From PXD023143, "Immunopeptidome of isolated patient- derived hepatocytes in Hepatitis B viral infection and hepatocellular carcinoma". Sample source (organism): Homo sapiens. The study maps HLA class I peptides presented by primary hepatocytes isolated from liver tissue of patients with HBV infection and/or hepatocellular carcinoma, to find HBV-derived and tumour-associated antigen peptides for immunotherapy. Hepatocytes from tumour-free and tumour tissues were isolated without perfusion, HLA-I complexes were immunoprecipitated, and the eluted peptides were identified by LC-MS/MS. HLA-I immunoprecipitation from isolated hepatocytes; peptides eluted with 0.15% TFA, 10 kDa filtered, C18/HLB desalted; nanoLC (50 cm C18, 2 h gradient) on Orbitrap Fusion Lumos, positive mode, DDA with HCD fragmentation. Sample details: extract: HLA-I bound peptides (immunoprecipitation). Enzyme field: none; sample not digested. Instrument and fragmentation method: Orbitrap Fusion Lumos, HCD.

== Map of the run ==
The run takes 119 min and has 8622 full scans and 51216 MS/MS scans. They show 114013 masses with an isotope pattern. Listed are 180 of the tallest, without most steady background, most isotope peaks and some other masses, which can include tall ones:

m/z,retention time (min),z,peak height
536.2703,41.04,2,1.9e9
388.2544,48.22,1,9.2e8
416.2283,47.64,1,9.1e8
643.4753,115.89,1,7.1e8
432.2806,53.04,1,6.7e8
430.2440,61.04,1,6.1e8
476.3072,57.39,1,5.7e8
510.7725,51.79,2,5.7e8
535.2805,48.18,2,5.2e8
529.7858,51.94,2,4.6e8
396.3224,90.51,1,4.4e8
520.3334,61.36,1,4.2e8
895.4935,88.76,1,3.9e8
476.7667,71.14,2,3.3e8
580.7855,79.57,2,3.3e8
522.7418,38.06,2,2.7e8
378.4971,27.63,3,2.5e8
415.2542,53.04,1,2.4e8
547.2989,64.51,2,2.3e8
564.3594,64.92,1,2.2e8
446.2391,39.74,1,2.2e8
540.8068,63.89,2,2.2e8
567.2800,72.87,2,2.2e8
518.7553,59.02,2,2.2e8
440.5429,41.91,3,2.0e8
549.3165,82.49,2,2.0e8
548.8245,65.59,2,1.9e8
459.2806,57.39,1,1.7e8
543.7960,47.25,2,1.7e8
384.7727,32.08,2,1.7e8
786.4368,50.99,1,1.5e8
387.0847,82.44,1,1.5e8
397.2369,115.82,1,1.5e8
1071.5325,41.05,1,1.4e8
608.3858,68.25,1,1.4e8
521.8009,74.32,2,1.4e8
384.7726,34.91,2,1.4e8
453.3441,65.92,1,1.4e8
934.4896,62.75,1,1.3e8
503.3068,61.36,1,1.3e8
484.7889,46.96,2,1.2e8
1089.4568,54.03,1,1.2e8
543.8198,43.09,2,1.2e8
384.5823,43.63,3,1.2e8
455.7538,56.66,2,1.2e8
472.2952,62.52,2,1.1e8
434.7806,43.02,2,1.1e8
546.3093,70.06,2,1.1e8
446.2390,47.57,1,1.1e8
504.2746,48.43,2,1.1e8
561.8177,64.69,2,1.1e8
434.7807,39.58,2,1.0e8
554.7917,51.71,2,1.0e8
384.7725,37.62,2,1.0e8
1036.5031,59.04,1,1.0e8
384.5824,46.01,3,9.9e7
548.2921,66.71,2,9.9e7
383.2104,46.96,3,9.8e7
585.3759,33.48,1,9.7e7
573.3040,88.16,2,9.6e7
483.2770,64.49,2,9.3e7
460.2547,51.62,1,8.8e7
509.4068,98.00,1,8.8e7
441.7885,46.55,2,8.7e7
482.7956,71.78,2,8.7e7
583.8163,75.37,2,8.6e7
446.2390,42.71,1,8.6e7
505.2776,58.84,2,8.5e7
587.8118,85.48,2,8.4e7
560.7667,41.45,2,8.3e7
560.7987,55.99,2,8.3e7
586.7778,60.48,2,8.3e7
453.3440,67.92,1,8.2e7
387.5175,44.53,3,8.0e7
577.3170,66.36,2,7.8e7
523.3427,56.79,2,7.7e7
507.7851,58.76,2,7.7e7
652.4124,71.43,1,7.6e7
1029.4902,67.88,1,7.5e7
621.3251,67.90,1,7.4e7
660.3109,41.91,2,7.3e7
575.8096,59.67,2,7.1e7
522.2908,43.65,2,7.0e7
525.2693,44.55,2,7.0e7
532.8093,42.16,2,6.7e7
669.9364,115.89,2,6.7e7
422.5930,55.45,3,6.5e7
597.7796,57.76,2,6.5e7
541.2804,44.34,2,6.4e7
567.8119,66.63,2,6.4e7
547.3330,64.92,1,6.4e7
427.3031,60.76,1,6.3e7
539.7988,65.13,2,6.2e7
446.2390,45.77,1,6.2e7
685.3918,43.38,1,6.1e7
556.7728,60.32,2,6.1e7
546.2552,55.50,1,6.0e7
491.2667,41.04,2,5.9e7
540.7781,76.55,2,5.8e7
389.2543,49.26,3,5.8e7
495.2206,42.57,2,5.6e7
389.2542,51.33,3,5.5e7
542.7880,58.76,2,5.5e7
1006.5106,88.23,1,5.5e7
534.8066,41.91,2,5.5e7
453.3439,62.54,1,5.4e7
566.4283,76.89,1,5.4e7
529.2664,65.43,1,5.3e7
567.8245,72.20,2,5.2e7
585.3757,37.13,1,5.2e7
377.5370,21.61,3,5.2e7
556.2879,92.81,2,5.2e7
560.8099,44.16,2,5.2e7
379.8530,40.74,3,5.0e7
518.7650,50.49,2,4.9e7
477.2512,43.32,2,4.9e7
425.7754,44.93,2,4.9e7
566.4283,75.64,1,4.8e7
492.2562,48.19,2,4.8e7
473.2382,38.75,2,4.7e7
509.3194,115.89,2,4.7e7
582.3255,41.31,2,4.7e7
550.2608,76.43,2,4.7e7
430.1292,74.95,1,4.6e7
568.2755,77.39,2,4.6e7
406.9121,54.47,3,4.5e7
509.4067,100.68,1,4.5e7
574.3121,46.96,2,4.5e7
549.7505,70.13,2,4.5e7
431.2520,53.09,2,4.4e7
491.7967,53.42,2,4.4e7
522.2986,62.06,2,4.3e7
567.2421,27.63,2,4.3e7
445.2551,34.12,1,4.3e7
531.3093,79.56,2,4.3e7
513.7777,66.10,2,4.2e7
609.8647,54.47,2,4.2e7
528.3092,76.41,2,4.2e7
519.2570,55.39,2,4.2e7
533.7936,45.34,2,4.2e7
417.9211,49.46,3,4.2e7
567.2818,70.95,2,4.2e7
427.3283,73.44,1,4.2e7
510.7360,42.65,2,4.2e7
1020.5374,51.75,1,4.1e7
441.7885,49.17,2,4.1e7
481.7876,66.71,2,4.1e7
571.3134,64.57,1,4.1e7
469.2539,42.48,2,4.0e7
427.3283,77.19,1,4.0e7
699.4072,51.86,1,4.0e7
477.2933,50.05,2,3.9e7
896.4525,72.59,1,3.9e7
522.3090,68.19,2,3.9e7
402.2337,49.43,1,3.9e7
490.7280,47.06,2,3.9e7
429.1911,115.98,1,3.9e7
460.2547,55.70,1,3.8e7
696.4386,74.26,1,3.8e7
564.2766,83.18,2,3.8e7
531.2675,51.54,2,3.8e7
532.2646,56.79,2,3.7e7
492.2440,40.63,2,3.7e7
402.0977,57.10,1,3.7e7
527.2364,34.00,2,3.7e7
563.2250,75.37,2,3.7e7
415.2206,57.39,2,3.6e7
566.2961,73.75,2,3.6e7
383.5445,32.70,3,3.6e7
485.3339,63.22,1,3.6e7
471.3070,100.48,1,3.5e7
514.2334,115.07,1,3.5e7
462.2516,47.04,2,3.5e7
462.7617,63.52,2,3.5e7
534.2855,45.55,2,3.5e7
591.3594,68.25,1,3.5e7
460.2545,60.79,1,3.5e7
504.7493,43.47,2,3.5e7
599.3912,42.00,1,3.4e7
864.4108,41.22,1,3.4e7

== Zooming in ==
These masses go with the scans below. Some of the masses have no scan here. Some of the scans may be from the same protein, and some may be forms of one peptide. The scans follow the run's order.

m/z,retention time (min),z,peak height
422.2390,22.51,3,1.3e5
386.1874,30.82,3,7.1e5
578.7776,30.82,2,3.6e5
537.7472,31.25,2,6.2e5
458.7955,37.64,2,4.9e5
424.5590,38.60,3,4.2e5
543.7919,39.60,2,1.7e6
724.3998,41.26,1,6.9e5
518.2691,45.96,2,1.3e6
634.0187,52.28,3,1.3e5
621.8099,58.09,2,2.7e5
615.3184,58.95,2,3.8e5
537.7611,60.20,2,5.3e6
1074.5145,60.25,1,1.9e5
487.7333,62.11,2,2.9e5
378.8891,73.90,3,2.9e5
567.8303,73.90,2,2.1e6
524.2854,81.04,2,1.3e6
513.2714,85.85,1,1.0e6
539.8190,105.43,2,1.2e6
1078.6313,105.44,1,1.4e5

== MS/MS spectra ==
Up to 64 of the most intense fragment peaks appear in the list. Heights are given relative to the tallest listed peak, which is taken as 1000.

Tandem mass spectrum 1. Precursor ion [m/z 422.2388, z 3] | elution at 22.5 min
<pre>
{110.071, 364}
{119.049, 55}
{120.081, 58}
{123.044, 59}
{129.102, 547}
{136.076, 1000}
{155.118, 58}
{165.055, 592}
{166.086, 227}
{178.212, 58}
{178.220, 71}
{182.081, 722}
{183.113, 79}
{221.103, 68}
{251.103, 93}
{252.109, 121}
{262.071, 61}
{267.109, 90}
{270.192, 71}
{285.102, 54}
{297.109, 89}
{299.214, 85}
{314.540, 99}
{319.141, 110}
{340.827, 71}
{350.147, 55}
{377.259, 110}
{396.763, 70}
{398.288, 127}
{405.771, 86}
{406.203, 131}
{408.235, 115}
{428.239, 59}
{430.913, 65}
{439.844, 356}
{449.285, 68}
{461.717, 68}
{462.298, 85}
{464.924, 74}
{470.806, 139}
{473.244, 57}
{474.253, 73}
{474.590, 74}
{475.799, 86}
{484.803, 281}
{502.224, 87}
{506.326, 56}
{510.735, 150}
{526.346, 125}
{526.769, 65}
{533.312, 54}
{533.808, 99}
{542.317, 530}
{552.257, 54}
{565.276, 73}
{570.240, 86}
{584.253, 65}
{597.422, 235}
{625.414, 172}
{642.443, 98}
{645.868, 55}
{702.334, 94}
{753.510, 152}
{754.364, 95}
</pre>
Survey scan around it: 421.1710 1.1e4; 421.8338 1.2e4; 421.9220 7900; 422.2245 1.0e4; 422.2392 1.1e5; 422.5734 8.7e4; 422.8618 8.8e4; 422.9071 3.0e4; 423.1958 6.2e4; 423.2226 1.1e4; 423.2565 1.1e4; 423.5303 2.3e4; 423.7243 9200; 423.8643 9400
Peptide: RLKQVKGSADY
Confidence in the match: 0.99
Other candidates: none
Ion assignments: 182.081: y1, 297.109: y2, 270.192: b2, 398.288: b3, 526.346: b4, 625.414: b5, 753.510: b6, 377.259: b6++, 405.771: b7++, 449.285: b8++, 484.803: b9++, 542.317: b10++, 396.763: b7-H2O++, 475.799: b9-H2O++, 533.312: b10-H2O++, 533.808: b10-NH3++, 597.422: a5, 136.076: immonium Y

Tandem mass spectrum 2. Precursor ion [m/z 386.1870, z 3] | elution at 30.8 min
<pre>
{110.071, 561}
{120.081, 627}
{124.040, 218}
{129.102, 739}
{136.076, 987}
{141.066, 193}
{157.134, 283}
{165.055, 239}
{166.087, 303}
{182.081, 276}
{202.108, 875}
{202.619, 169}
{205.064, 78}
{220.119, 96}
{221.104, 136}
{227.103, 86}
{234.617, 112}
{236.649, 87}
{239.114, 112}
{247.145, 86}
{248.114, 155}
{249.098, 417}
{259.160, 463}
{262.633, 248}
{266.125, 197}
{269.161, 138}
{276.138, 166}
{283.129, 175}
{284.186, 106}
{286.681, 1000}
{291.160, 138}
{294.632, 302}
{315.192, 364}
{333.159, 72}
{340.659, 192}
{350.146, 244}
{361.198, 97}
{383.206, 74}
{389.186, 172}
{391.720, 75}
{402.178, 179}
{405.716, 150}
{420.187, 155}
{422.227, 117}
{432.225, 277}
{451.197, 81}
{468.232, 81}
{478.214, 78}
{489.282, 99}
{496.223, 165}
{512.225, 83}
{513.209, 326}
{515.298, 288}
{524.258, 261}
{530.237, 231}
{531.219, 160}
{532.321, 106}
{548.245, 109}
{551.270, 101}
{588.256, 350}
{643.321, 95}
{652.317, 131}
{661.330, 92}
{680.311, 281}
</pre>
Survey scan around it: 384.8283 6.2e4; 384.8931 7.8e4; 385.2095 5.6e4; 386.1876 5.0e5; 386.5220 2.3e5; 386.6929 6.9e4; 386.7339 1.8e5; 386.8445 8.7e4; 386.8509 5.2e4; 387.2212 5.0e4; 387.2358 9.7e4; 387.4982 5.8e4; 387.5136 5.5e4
Peptide: GM(ox)KYIQHTY
Confidence in the match: 0.99
Other candidates: none
Ion assignments: 182.081: y1, 283.129: y2, 420.187: y3, 548.245: y4, 661.330: y5, 205.064: b2, 333.159: b3, 496.223: b4, 402.178: y3-H2O, 530.237: y4-H2O, 531.219: y4-NH3, 643.321: y5-H2O, 468.232: y7-NH3++, 141.066: b2-CH4SO, 269.161: b3-CH4SO, 432.225: b4-CH4SO, 478.214: b4-H2O, 110.071: immonium H, 136.076: immonium Y

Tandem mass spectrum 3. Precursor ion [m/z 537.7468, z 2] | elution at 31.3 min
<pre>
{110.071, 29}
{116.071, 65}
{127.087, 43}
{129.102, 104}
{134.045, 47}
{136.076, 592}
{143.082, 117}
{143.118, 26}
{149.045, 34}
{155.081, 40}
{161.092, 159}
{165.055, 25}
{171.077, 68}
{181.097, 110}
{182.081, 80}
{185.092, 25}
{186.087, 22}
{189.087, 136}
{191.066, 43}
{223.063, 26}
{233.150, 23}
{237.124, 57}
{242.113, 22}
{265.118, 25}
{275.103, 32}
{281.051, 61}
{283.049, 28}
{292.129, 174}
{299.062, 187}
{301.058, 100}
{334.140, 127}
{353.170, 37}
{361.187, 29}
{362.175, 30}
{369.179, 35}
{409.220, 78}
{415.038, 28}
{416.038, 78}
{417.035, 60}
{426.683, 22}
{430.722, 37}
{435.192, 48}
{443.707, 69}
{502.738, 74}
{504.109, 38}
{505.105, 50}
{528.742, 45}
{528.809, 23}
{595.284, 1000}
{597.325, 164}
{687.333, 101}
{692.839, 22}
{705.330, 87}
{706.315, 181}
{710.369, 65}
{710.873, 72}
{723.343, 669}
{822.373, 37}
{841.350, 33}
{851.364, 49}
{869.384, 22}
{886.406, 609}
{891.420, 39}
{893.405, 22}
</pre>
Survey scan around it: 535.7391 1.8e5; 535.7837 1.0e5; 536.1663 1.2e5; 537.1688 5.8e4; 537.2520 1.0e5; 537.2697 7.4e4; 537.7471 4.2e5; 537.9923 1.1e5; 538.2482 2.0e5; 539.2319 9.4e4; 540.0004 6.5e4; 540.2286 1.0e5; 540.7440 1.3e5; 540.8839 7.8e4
Peptide: STYQGERAY
Confidence in the match: 0.99
Other candidates: none
Ion assignments: 182.081: y1, 409.220: y3, 595.284: y5, 723.343: y6, 362.175: y6++, 886.406: y7, 443.707: y7++, 189.087: b2, 822.373: b7, 893.405: b8, 705.330: y6-H2O, 706.315: y6-NH3, 353.170: y6-H2O++, 869.384: y7-NH3, 435.192: y7-NH3++, 171.077: b2-H2O, 334.140: b3-H2O, 161.092: a2, 528.742: prec-H2O++, 186.087: int QG, 237.124: int TY-CO, 265.118: int TY, 292.129: int YQ, 136.076: immonium Y

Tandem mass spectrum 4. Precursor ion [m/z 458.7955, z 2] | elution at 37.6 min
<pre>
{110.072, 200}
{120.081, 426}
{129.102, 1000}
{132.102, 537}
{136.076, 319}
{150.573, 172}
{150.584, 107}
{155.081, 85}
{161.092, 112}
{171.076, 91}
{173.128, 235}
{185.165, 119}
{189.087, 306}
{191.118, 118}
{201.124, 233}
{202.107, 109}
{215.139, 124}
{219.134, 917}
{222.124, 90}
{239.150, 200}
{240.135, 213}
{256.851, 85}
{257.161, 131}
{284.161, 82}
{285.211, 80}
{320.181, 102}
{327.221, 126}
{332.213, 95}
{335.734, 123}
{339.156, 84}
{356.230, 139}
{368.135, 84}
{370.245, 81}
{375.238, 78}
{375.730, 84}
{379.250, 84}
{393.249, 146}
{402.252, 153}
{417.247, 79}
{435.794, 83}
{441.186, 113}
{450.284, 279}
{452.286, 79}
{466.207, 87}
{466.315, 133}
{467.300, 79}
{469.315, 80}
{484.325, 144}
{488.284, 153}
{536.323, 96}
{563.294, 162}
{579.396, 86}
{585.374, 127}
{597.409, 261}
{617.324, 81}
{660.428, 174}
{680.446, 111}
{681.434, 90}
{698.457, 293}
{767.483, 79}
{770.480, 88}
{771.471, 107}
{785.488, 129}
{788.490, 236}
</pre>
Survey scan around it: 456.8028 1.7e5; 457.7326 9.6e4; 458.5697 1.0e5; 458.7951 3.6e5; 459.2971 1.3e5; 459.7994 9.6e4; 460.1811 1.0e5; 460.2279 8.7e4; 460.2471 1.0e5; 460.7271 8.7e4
Peptide: KQKVLTSL
Confidence in the match: 0.99
Other candidates: none
Ion assignments: 132.102: y1, 219.134: y2, 320.181: y3, 660.428: y6, 788.490: y7, 257.161: b2, 484.325: b4, 597.409: b5, 698.457: b6, 785.488: b7, 393.249: b7++, 201.124: y2-H2O, 770.480: y7-H2O, 239.150: b2-H2O, 240.135: b2-NH3, 466.315: b4-H2O, 467.300: b4-NH3, 579.396: b5-H2O, 680.446: b6-H2O, 681.434: b6-NH3, 767.483: b7-H2O, 450.284: prec-NH3++, 161.092: int TS-CO, 171.076: int TS-H2O, 189.087: int TS, 215.139: int LT, 356.230: int QKV, 469.315: int QKVL

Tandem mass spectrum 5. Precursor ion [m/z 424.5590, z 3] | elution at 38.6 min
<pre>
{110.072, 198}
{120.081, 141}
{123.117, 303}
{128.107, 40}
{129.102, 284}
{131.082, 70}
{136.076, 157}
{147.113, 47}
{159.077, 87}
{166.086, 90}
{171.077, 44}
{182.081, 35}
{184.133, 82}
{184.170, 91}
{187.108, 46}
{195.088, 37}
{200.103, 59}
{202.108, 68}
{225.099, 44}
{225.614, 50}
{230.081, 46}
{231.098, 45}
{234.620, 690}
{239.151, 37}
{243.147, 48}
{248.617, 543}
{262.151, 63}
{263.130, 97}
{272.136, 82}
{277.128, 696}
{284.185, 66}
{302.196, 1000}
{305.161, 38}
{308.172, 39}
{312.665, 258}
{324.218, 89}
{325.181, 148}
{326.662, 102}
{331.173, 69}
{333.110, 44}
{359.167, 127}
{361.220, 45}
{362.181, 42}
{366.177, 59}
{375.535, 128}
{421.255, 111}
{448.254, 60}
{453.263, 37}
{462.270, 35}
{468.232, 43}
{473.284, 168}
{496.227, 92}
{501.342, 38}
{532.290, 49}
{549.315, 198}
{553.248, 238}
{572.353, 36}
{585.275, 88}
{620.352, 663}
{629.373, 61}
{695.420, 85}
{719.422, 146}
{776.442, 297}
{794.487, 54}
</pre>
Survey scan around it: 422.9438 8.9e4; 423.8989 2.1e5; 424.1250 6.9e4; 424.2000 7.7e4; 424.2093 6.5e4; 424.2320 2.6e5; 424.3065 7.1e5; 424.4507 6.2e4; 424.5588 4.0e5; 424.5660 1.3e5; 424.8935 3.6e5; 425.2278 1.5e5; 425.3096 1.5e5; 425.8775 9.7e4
Peptide: RDSHGVAQVRF
Confidence in the match: 0.99
Other candidates: none
Ion assignments: 166.086: y1, 421.255: y3, 549.315: y4, 620.352: y5, 719.422: y6, 776.442: y7, 272.136: b2, 359.167: b3, 496.227: b4, 248.617: b4++, 553.248: b5, 277.128: b5++, 326.662: b6++, 362.181: b7++, 305.161: y2-NH3, 532.290: y4-NH3, 331.173: a3, 468.232: a4, 195.088: int HG, 200.103: int AQ, 225.099: int SH, 110.072: immonium H, 120.081: immonium F

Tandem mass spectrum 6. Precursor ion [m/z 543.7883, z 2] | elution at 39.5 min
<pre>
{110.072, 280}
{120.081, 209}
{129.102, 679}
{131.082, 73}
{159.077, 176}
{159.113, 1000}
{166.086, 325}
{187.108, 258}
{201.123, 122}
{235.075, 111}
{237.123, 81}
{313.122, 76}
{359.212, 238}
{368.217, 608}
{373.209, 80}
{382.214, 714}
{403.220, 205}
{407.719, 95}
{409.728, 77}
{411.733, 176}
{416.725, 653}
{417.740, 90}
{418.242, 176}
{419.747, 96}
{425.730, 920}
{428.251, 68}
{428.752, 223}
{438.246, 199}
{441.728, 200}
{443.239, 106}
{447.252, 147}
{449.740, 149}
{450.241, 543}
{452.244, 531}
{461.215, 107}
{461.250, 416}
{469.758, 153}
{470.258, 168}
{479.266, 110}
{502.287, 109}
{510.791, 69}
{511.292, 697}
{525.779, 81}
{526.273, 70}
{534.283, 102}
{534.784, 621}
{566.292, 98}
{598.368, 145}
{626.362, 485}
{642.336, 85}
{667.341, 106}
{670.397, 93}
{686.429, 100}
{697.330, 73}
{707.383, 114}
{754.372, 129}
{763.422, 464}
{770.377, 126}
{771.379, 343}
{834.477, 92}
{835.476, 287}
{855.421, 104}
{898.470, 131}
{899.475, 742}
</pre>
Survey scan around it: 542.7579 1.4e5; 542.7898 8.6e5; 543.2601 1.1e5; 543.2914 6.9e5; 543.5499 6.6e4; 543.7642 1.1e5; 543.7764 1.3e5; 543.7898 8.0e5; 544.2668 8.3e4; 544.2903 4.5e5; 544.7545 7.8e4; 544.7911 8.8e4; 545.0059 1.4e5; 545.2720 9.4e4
Peptide: EVRQLHSAF
Confidence in the match: 0.99
Other candidates: none
Ion assignments: 166.086: y1, 237.123: y2, 461.215: y4, 479.266: y8++, 626.362: b5, 763.422: b6, 382.214: b6++, 425.730: b7++, 461.250: b8++, 470.258: y8-H2O++, 373.209: b6-H2O++, 416.725: b7-H2O++, 452.244: b8-H2O++, 201.123: a2, 598.368: a5, 534.784: prec-H2O++, 110.072: immonium H, 120.081: immonium F

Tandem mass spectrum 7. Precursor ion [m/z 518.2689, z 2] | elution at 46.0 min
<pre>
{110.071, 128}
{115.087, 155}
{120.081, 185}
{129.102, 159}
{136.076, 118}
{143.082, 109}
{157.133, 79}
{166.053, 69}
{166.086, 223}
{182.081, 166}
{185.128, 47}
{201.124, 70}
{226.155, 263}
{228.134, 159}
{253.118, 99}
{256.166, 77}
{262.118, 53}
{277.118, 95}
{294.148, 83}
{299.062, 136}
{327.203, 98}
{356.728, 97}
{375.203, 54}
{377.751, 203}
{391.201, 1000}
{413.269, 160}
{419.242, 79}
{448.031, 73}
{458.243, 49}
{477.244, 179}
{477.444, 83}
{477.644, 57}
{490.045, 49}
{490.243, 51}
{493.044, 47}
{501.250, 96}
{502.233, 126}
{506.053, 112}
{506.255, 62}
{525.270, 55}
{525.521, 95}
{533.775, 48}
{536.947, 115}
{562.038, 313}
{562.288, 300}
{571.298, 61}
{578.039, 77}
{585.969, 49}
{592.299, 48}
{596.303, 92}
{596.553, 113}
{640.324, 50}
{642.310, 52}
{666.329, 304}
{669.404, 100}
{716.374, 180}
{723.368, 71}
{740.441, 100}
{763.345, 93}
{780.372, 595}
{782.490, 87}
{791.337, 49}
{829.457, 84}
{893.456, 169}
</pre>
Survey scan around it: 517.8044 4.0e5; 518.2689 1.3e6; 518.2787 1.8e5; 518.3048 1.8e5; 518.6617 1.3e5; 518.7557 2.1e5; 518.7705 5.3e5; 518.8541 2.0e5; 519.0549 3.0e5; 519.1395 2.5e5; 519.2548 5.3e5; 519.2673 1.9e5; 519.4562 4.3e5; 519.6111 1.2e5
Peptide: AAINFQPKM(ox)
Confidence in the match: 0.99
Other candidates: none
Ion assignments: 166.053: y1, 294.148: y2, 391.201: y3, 666.329: y5, 780.372: y6, 893.456: y7, 143.082: b2, 256.166: b3, 277.118: y2-NH3, 327.203: y3-CH4SO, 501.250: y4-H2O, 502.233: y4-NH3, 716.374: y6-CH4SO, 763.345: y6-NH3, 829.457: y7-CH4SO, 115.087: a2, 375.203: int INF, 120.081: immonium F

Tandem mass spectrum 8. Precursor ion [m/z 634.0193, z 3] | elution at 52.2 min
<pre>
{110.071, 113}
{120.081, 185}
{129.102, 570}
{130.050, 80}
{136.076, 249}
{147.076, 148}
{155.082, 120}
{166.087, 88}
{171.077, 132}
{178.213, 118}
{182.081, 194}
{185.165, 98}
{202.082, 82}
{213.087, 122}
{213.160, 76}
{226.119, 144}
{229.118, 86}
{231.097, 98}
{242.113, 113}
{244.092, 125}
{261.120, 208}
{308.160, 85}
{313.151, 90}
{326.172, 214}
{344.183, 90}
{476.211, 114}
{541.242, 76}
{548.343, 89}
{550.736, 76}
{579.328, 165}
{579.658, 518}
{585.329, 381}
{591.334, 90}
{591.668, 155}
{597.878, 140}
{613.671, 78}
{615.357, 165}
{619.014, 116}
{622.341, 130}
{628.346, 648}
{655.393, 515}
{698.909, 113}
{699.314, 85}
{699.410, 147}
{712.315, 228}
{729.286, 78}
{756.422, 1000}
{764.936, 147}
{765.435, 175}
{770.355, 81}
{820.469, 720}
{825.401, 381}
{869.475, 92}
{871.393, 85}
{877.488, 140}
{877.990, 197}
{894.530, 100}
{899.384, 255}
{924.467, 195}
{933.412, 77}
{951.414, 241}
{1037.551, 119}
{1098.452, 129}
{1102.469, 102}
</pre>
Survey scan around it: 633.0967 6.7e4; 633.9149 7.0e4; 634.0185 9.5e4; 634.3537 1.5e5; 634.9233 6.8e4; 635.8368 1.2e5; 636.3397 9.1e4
Peptide: FARARIPVIAVDSDKNQ
Confidence in the match: 0.90
Other candidates: none
Ion assignments: 147.076: y1, 261.120: y2, 548.343: b10++, 597.878: b11++, 655.393: b12++, 698.909: b13++, 756.422: b14++, 820.469: b15++, 877.488: b16++, 130.050: y1-NH3, 244.092: y2-NH3, 585.329: b5-NH3, 894.530: b8-NH3, 628.346: prec-NH3+++, 120.081: immonium F, 699.410: b13++ 13C, 877.990: b16++ 13C
Apparently also in the isolation window: ETIVLKEGSEY/2 at m/z 634.33, with 182.081: y1, 231.097: b2, 344.183: b3, 712.315: y6, 825.401: y7, 924.467: y8, 1037.551: y9

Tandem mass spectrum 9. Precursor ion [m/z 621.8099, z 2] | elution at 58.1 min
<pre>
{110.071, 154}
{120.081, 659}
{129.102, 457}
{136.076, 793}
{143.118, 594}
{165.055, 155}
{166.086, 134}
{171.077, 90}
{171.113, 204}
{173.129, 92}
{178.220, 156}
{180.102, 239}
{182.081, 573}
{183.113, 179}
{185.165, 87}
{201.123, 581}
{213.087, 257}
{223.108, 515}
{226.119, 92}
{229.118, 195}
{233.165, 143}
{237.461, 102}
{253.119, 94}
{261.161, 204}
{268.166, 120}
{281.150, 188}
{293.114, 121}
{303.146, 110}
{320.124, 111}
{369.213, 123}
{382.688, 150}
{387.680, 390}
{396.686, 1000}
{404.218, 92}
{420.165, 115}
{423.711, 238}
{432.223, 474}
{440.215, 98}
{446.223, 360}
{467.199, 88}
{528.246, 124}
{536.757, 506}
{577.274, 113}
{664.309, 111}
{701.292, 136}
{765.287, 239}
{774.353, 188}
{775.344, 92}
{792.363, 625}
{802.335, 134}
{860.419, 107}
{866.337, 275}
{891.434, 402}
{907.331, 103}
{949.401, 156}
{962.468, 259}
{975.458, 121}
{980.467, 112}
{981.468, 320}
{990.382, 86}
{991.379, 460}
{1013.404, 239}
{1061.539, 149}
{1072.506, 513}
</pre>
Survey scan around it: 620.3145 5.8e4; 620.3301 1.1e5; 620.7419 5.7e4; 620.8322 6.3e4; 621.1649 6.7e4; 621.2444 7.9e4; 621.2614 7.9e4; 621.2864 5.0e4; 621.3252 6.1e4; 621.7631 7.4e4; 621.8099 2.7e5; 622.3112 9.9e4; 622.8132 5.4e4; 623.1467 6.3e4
Peptide: GLPDLNHSQVY
Confidence in the match: 0.80
Other candidates: PDLNHSQVYAV [0.10]
Ion assignments (best match): 182.081: y1, 281.150: y2, 860.419: y7, 975.458: y8, 1072.506: y9, 536.757: y9++, 171.113: b2, 268.166: b3, 962.468: b9, 1061.539: b10, 528.246: y9-NH3++, 143.118: a2, 440.215: int PDLN, 467.199: int NHSQ, 577.274: int PDLNH, 664.309: int PDLNHS, 110.071: immonium H, 136.076: immonium Y

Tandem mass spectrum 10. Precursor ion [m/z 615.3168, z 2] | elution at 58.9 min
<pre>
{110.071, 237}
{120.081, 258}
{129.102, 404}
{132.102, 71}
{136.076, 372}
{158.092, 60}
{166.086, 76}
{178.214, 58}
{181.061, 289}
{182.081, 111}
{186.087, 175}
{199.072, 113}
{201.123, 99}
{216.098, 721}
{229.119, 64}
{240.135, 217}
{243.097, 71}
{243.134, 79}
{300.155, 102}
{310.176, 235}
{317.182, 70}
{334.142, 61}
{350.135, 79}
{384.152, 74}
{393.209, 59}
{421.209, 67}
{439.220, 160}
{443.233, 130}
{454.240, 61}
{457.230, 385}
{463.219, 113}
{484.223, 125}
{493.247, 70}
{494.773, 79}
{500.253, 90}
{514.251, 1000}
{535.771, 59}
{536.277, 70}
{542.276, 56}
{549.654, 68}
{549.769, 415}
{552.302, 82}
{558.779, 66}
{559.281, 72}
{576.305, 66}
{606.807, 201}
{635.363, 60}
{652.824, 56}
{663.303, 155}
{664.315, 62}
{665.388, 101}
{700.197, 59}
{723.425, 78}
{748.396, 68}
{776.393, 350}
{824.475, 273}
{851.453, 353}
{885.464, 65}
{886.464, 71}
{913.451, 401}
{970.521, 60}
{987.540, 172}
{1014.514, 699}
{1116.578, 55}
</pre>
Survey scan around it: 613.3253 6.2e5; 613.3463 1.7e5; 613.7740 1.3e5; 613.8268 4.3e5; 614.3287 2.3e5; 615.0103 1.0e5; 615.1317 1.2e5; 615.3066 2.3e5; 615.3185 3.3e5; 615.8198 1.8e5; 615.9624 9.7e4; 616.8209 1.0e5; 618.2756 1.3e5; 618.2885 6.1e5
Peptide: (ac)-AEYTRLHNAL
Confidence in the match: 0.99
Other candidates: none
Ion assignments: 132.102: y1, 317.182: y3, 454.240: y4, 723.425: y6, 824.475: y7, 987.540: y8, 1116.578: y9, 243.097: b2, 663.303: b5, 776.393: b6, 913.451: b7, 457.230: b7++, 514.251: b8++, 549.769: b9++, 300.155: y3-NH3, 748.396: a6, 606.807: prec-NH3++, 158.092: int NA-CO, 186.087: int NA, 110.071: immonium H, 136.076: immonium Y
Apparently also in the isolation window: SQYGELIEKY/2 at m/z 615.31, with 182.081: y1, 216.098: b2, 310.176: y2, 439.220: y3, 552.302: y4, 665.388: y5, 851.453: y7, 1014.514: y8

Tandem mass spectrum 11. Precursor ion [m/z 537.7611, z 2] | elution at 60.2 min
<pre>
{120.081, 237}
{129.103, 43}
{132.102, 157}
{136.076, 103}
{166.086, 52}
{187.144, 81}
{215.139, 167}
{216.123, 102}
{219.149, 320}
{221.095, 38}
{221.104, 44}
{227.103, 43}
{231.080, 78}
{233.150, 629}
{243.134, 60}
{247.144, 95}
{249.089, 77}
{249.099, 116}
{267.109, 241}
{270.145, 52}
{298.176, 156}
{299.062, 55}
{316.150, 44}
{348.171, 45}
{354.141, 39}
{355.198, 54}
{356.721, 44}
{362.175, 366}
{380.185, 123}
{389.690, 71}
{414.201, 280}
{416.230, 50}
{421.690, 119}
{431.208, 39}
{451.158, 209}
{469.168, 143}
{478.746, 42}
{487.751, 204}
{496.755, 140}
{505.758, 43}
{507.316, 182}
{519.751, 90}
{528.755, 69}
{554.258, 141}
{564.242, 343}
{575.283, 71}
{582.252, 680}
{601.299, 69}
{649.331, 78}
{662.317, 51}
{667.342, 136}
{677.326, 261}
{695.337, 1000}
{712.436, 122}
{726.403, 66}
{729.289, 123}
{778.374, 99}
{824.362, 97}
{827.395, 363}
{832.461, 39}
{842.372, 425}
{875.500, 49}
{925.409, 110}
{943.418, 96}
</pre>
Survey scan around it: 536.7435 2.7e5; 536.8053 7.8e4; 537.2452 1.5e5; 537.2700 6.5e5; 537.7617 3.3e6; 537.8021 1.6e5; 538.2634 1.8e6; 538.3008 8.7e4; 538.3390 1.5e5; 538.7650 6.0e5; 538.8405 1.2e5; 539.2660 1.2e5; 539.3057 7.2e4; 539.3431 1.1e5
Peptide: EHSDLIM(ox)TL
Confidence in the match: 0.99
Other candidates: none
Ion assignments: 132.102: y1, 233.150: y2, 380.185: y3, 267.109: b2, 354.141: b3, 469.168: b4, 582.252: b5, 695.337: b6, 348.171: b6++, 842.372: b7, 421.690: b7++, 943.418: b8, 215.139: y2-H2O, 362.175: y3-H2O, 249.099: b2-H2O, 451.158: b4-H2O, 564.242: b5-H2O, 677.326: b6-H2O, 778.374: b7-CH4SO, 824.362: b7-H2O, 925.409: b8-H2O, 554.258: a5, 667.342: a6, 505.758: prec-CH4SO++, 528.755: prec-H2O++, 221.095: int M(ox)T-CO, 231.080: int M(ox)T-H2O, 249.089: int M(ox)T, 316.150: int SDL

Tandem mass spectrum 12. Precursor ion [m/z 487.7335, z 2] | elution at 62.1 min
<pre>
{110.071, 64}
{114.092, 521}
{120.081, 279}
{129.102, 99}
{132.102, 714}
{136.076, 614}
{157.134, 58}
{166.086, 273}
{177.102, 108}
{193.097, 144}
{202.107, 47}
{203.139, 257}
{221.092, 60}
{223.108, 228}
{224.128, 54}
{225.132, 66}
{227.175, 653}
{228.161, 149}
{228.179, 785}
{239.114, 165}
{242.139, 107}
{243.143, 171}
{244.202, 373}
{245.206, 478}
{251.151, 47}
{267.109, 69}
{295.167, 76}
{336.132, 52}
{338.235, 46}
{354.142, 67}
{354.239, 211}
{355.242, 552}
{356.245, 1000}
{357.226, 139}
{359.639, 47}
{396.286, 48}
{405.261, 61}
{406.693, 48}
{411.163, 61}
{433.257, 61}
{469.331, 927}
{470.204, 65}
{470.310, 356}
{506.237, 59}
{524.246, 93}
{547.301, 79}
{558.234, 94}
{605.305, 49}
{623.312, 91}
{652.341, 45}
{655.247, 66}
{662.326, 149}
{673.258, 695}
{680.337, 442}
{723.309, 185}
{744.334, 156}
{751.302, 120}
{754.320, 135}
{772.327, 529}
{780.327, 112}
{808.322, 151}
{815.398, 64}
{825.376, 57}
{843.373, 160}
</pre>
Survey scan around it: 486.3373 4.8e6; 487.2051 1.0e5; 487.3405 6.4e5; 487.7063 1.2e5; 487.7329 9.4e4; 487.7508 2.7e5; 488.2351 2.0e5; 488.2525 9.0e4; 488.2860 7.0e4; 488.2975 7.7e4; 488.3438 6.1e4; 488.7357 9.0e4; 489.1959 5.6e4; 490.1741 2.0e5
Peptide: THGDFDVAL
Confidence in the match: 0.98
Other candidates: none
Ion assignments: 132.102: y1, 203.139: y2, 239.114: b2, 411.163: b4, 558.234: b5, 673.258: b6, 772.327: b7, 114.092: y1-H2O, 655.247: b6-H2O, 754.320: b7-H2O, 744.334: a7, 110.071: immonium H, 120.081: immonium F

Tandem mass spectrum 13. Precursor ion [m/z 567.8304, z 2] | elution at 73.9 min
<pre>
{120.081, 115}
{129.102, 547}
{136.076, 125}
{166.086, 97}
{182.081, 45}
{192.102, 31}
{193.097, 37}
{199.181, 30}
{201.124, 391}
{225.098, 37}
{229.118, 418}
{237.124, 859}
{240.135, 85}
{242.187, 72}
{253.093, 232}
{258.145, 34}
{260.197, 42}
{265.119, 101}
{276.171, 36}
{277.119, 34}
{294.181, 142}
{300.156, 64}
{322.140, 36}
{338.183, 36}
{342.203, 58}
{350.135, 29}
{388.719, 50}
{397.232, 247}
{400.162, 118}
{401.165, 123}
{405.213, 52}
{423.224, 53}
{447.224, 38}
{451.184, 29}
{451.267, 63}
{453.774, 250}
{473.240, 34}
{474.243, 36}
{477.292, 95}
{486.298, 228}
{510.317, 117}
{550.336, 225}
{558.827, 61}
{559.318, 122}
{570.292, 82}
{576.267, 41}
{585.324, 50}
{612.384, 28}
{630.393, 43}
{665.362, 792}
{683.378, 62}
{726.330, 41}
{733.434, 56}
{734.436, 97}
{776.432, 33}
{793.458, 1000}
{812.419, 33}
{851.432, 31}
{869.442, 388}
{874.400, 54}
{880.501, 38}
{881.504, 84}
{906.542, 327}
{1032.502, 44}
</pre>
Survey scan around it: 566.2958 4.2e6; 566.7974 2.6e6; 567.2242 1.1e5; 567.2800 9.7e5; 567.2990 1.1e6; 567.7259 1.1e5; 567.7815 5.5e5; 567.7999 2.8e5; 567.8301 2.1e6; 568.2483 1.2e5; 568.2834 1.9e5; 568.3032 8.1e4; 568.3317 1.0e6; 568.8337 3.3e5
Peptide: DLIKDVLRY
Confidence in the match: 0.99
Other candidates: none
Ion assignments: 182.081: y1, 338.183: y2, 451.267: y3, 550.336: y4, 665.362: y5, 793.458: y6, 397.232: y6++, 906.542: y7, 453.774: y7++, 510.317: y8++, 229.118: b2, 342.203: b3, 585.324: b5, 477.292: b8++, 776.432: y6-NH3, 388.719: y6-NH3++, 201.124: a2, 558.827: prec-H2O++, 559.318: prec-NH3++, 242.187: int IK, 136.076: immonium Y
Apparently also in the isolation window: TYGEIFEKF/2 at m/z 567.28, with 166.086: y1, 265.119: b2, 294.181: y2, 322.140: b3, 423.224: y3, 451.184: b4, 570.292: y4, 683.378: y5, 812.419: y6, 869.442: y7, 1032.502: y8

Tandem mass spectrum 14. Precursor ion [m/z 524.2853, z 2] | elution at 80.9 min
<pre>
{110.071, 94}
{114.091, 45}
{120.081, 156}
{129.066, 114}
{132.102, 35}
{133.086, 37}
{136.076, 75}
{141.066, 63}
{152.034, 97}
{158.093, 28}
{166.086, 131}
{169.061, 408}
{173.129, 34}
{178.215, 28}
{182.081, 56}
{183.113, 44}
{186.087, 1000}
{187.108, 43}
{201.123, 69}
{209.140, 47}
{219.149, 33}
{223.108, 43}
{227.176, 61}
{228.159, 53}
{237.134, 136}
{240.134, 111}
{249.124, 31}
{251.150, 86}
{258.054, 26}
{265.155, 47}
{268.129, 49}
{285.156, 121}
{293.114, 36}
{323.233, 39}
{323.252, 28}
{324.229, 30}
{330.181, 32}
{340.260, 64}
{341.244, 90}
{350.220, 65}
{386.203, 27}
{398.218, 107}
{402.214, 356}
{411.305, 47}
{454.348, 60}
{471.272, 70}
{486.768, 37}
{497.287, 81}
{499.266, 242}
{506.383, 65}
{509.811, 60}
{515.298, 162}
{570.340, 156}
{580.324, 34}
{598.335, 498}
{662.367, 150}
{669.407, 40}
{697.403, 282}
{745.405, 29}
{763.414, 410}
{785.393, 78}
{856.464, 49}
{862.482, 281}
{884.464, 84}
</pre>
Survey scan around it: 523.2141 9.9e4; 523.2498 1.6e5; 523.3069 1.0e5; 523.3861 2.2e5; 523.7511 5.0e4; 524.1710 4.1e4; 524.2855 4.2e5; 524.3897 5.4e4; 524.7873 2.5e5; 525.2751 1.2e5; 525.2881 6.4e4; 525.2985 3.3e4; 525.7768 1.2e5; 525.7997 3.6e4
Peptide: GQVTFLHVF
Confidence in the match: 0.99
Other candidates: none
Ion assignments: 166.086: y1, 265.155: y2, 402.214: y3, 515.298: y4, 662.367: y5, 763.414: y6, 862.482: y7, 186.087: b2, 285.156: b3, 386.203: b4, 497.287: y4-H2O, 745.405: y6-H2O, 486.768: y8-H2O++, 169.061: b2-NH3, 268.129: b3-NH3, 158.093: a2, 173.129: int VT-CO, 183.113: int VT-H2O, 201.123: int VT, 209.140: int HV-CO, 237.134: int HV, 249.124: int TF, 251.150: int LH, 350.220: int LHV, 398.218: int FLH, 499.266: int TFLH, 110.071: immonium H, 120.081: immonium F

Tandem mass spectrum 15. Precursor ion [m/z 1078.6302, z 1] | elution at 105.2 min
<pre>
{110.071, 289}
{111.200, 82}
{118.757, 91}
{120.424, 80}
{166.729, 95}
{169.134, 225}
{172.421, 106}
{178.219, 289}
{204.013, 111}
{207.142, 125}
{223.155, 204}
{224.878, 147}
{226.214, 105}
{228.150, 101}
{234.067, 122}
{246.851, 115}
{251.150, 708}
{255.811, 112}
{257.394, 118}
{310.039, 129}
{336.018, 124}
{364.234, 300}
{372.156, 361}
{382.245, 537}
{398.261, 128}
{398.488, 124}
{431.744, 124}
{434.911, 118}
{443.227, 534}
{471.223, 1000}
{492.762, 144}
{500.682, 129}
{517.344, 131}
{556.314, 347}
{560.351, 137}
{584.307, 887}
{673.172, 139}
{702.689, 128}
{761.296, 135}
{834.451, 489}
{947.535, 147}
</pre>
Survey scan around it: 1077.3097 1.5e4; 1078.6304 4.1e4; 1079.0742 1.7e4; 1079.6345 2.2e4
Peptide: (pyro)-QYPVIIHLI
Confidence in the match: 0.99
Other candidates: none
Ion assignments: 382.245: y3, 372.156: b3, 471.223: b4, 584.307: b5, 834.451: b7, 947.535: b8, 364.234: y3-H2O, 443.227: a4, 556.314: a5, 110.071: immonium H

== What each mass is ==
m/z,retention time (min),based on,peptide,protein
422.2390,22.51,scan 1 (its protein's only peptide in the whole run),RLKQVKGSADY,OCLN (rests on one peptide)
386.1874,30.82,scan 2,GM(ox)KYIQHTY,ARHGDIA
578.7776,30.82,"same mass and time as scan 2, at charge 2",GM(ox)KYIQHTY,ARHGDIA
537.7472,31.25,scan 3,STYQGERAY,UPF1
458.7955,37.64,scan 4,KQKVLTSL,MMRN2
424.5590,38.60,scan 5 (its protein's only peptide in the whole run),RDSHGVAQVRF,RPS13 (rests on one peptide)
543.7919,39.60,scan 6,EVRQLHSAF,MMRN2
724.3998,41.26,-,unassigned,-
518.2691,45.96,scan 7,AAINFQPKM(ox),BBS4
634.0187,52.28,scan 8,FARARIPVIAVDSDKNQ,EHHADH
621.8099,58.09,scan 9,GLPDLNHSQVY (uncertain),"UPF1, if the peptide is right"
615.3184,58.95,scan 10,(ac)-AEYTRLHNAL,EHHADH
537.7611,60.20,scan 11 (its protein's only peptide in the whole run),EHSDLIM(ox)TL,FRY (rests on one peptide)
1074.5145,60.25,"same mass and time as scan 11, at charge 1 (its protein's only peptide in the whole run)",EHSDLIM(ox)TL,FRY (rests on one peptide)
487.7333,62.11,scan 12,THGDFDVAL,BBS4
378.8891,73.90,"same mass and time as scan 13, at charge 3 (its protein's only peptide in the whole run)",DLIKDVLRY,FCHO1 (rests on one peptide)
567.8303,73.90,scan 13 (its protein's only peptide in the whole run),DLIKDVLRY,FCHO1 (rests on one peptide)
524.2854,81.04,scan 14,GQVTFLHVF,ELOVL1
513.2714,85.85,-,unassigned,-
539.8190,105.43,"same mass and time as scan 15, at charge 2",(pyro)-QYPVIIHLI,ELOVL1
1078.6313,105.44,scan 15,(pyro)-QYPVIIHLI,ELOVL1

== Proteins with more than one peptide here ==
- Scans 4 and 6: 2 peptides of Multimerin-2 (MMRN2, Q9H8L6). These scans cover residues 110-117 and 588-596 of its 949 residues.
- Scans 7 and 12: 2 peptides of BBSome complex member BBS4 (BBS4, Q96RK4). These scans cover residues 248-256 and 329-337 of its 519 residues.
- Scans 8 and 10: 2 peptides of Peroxisomal bifunctional enzyme (EHHADH, Q08426). These scans cover residues 2-11 and 316-332 of its 723 residues.
- Scans 14 and 15: 2 peptides of Very long chain fatty acid elongase 1 (ELOVL1, Q9BW60). These scans cover residues 135-143 and 228-236 of its 279 residues.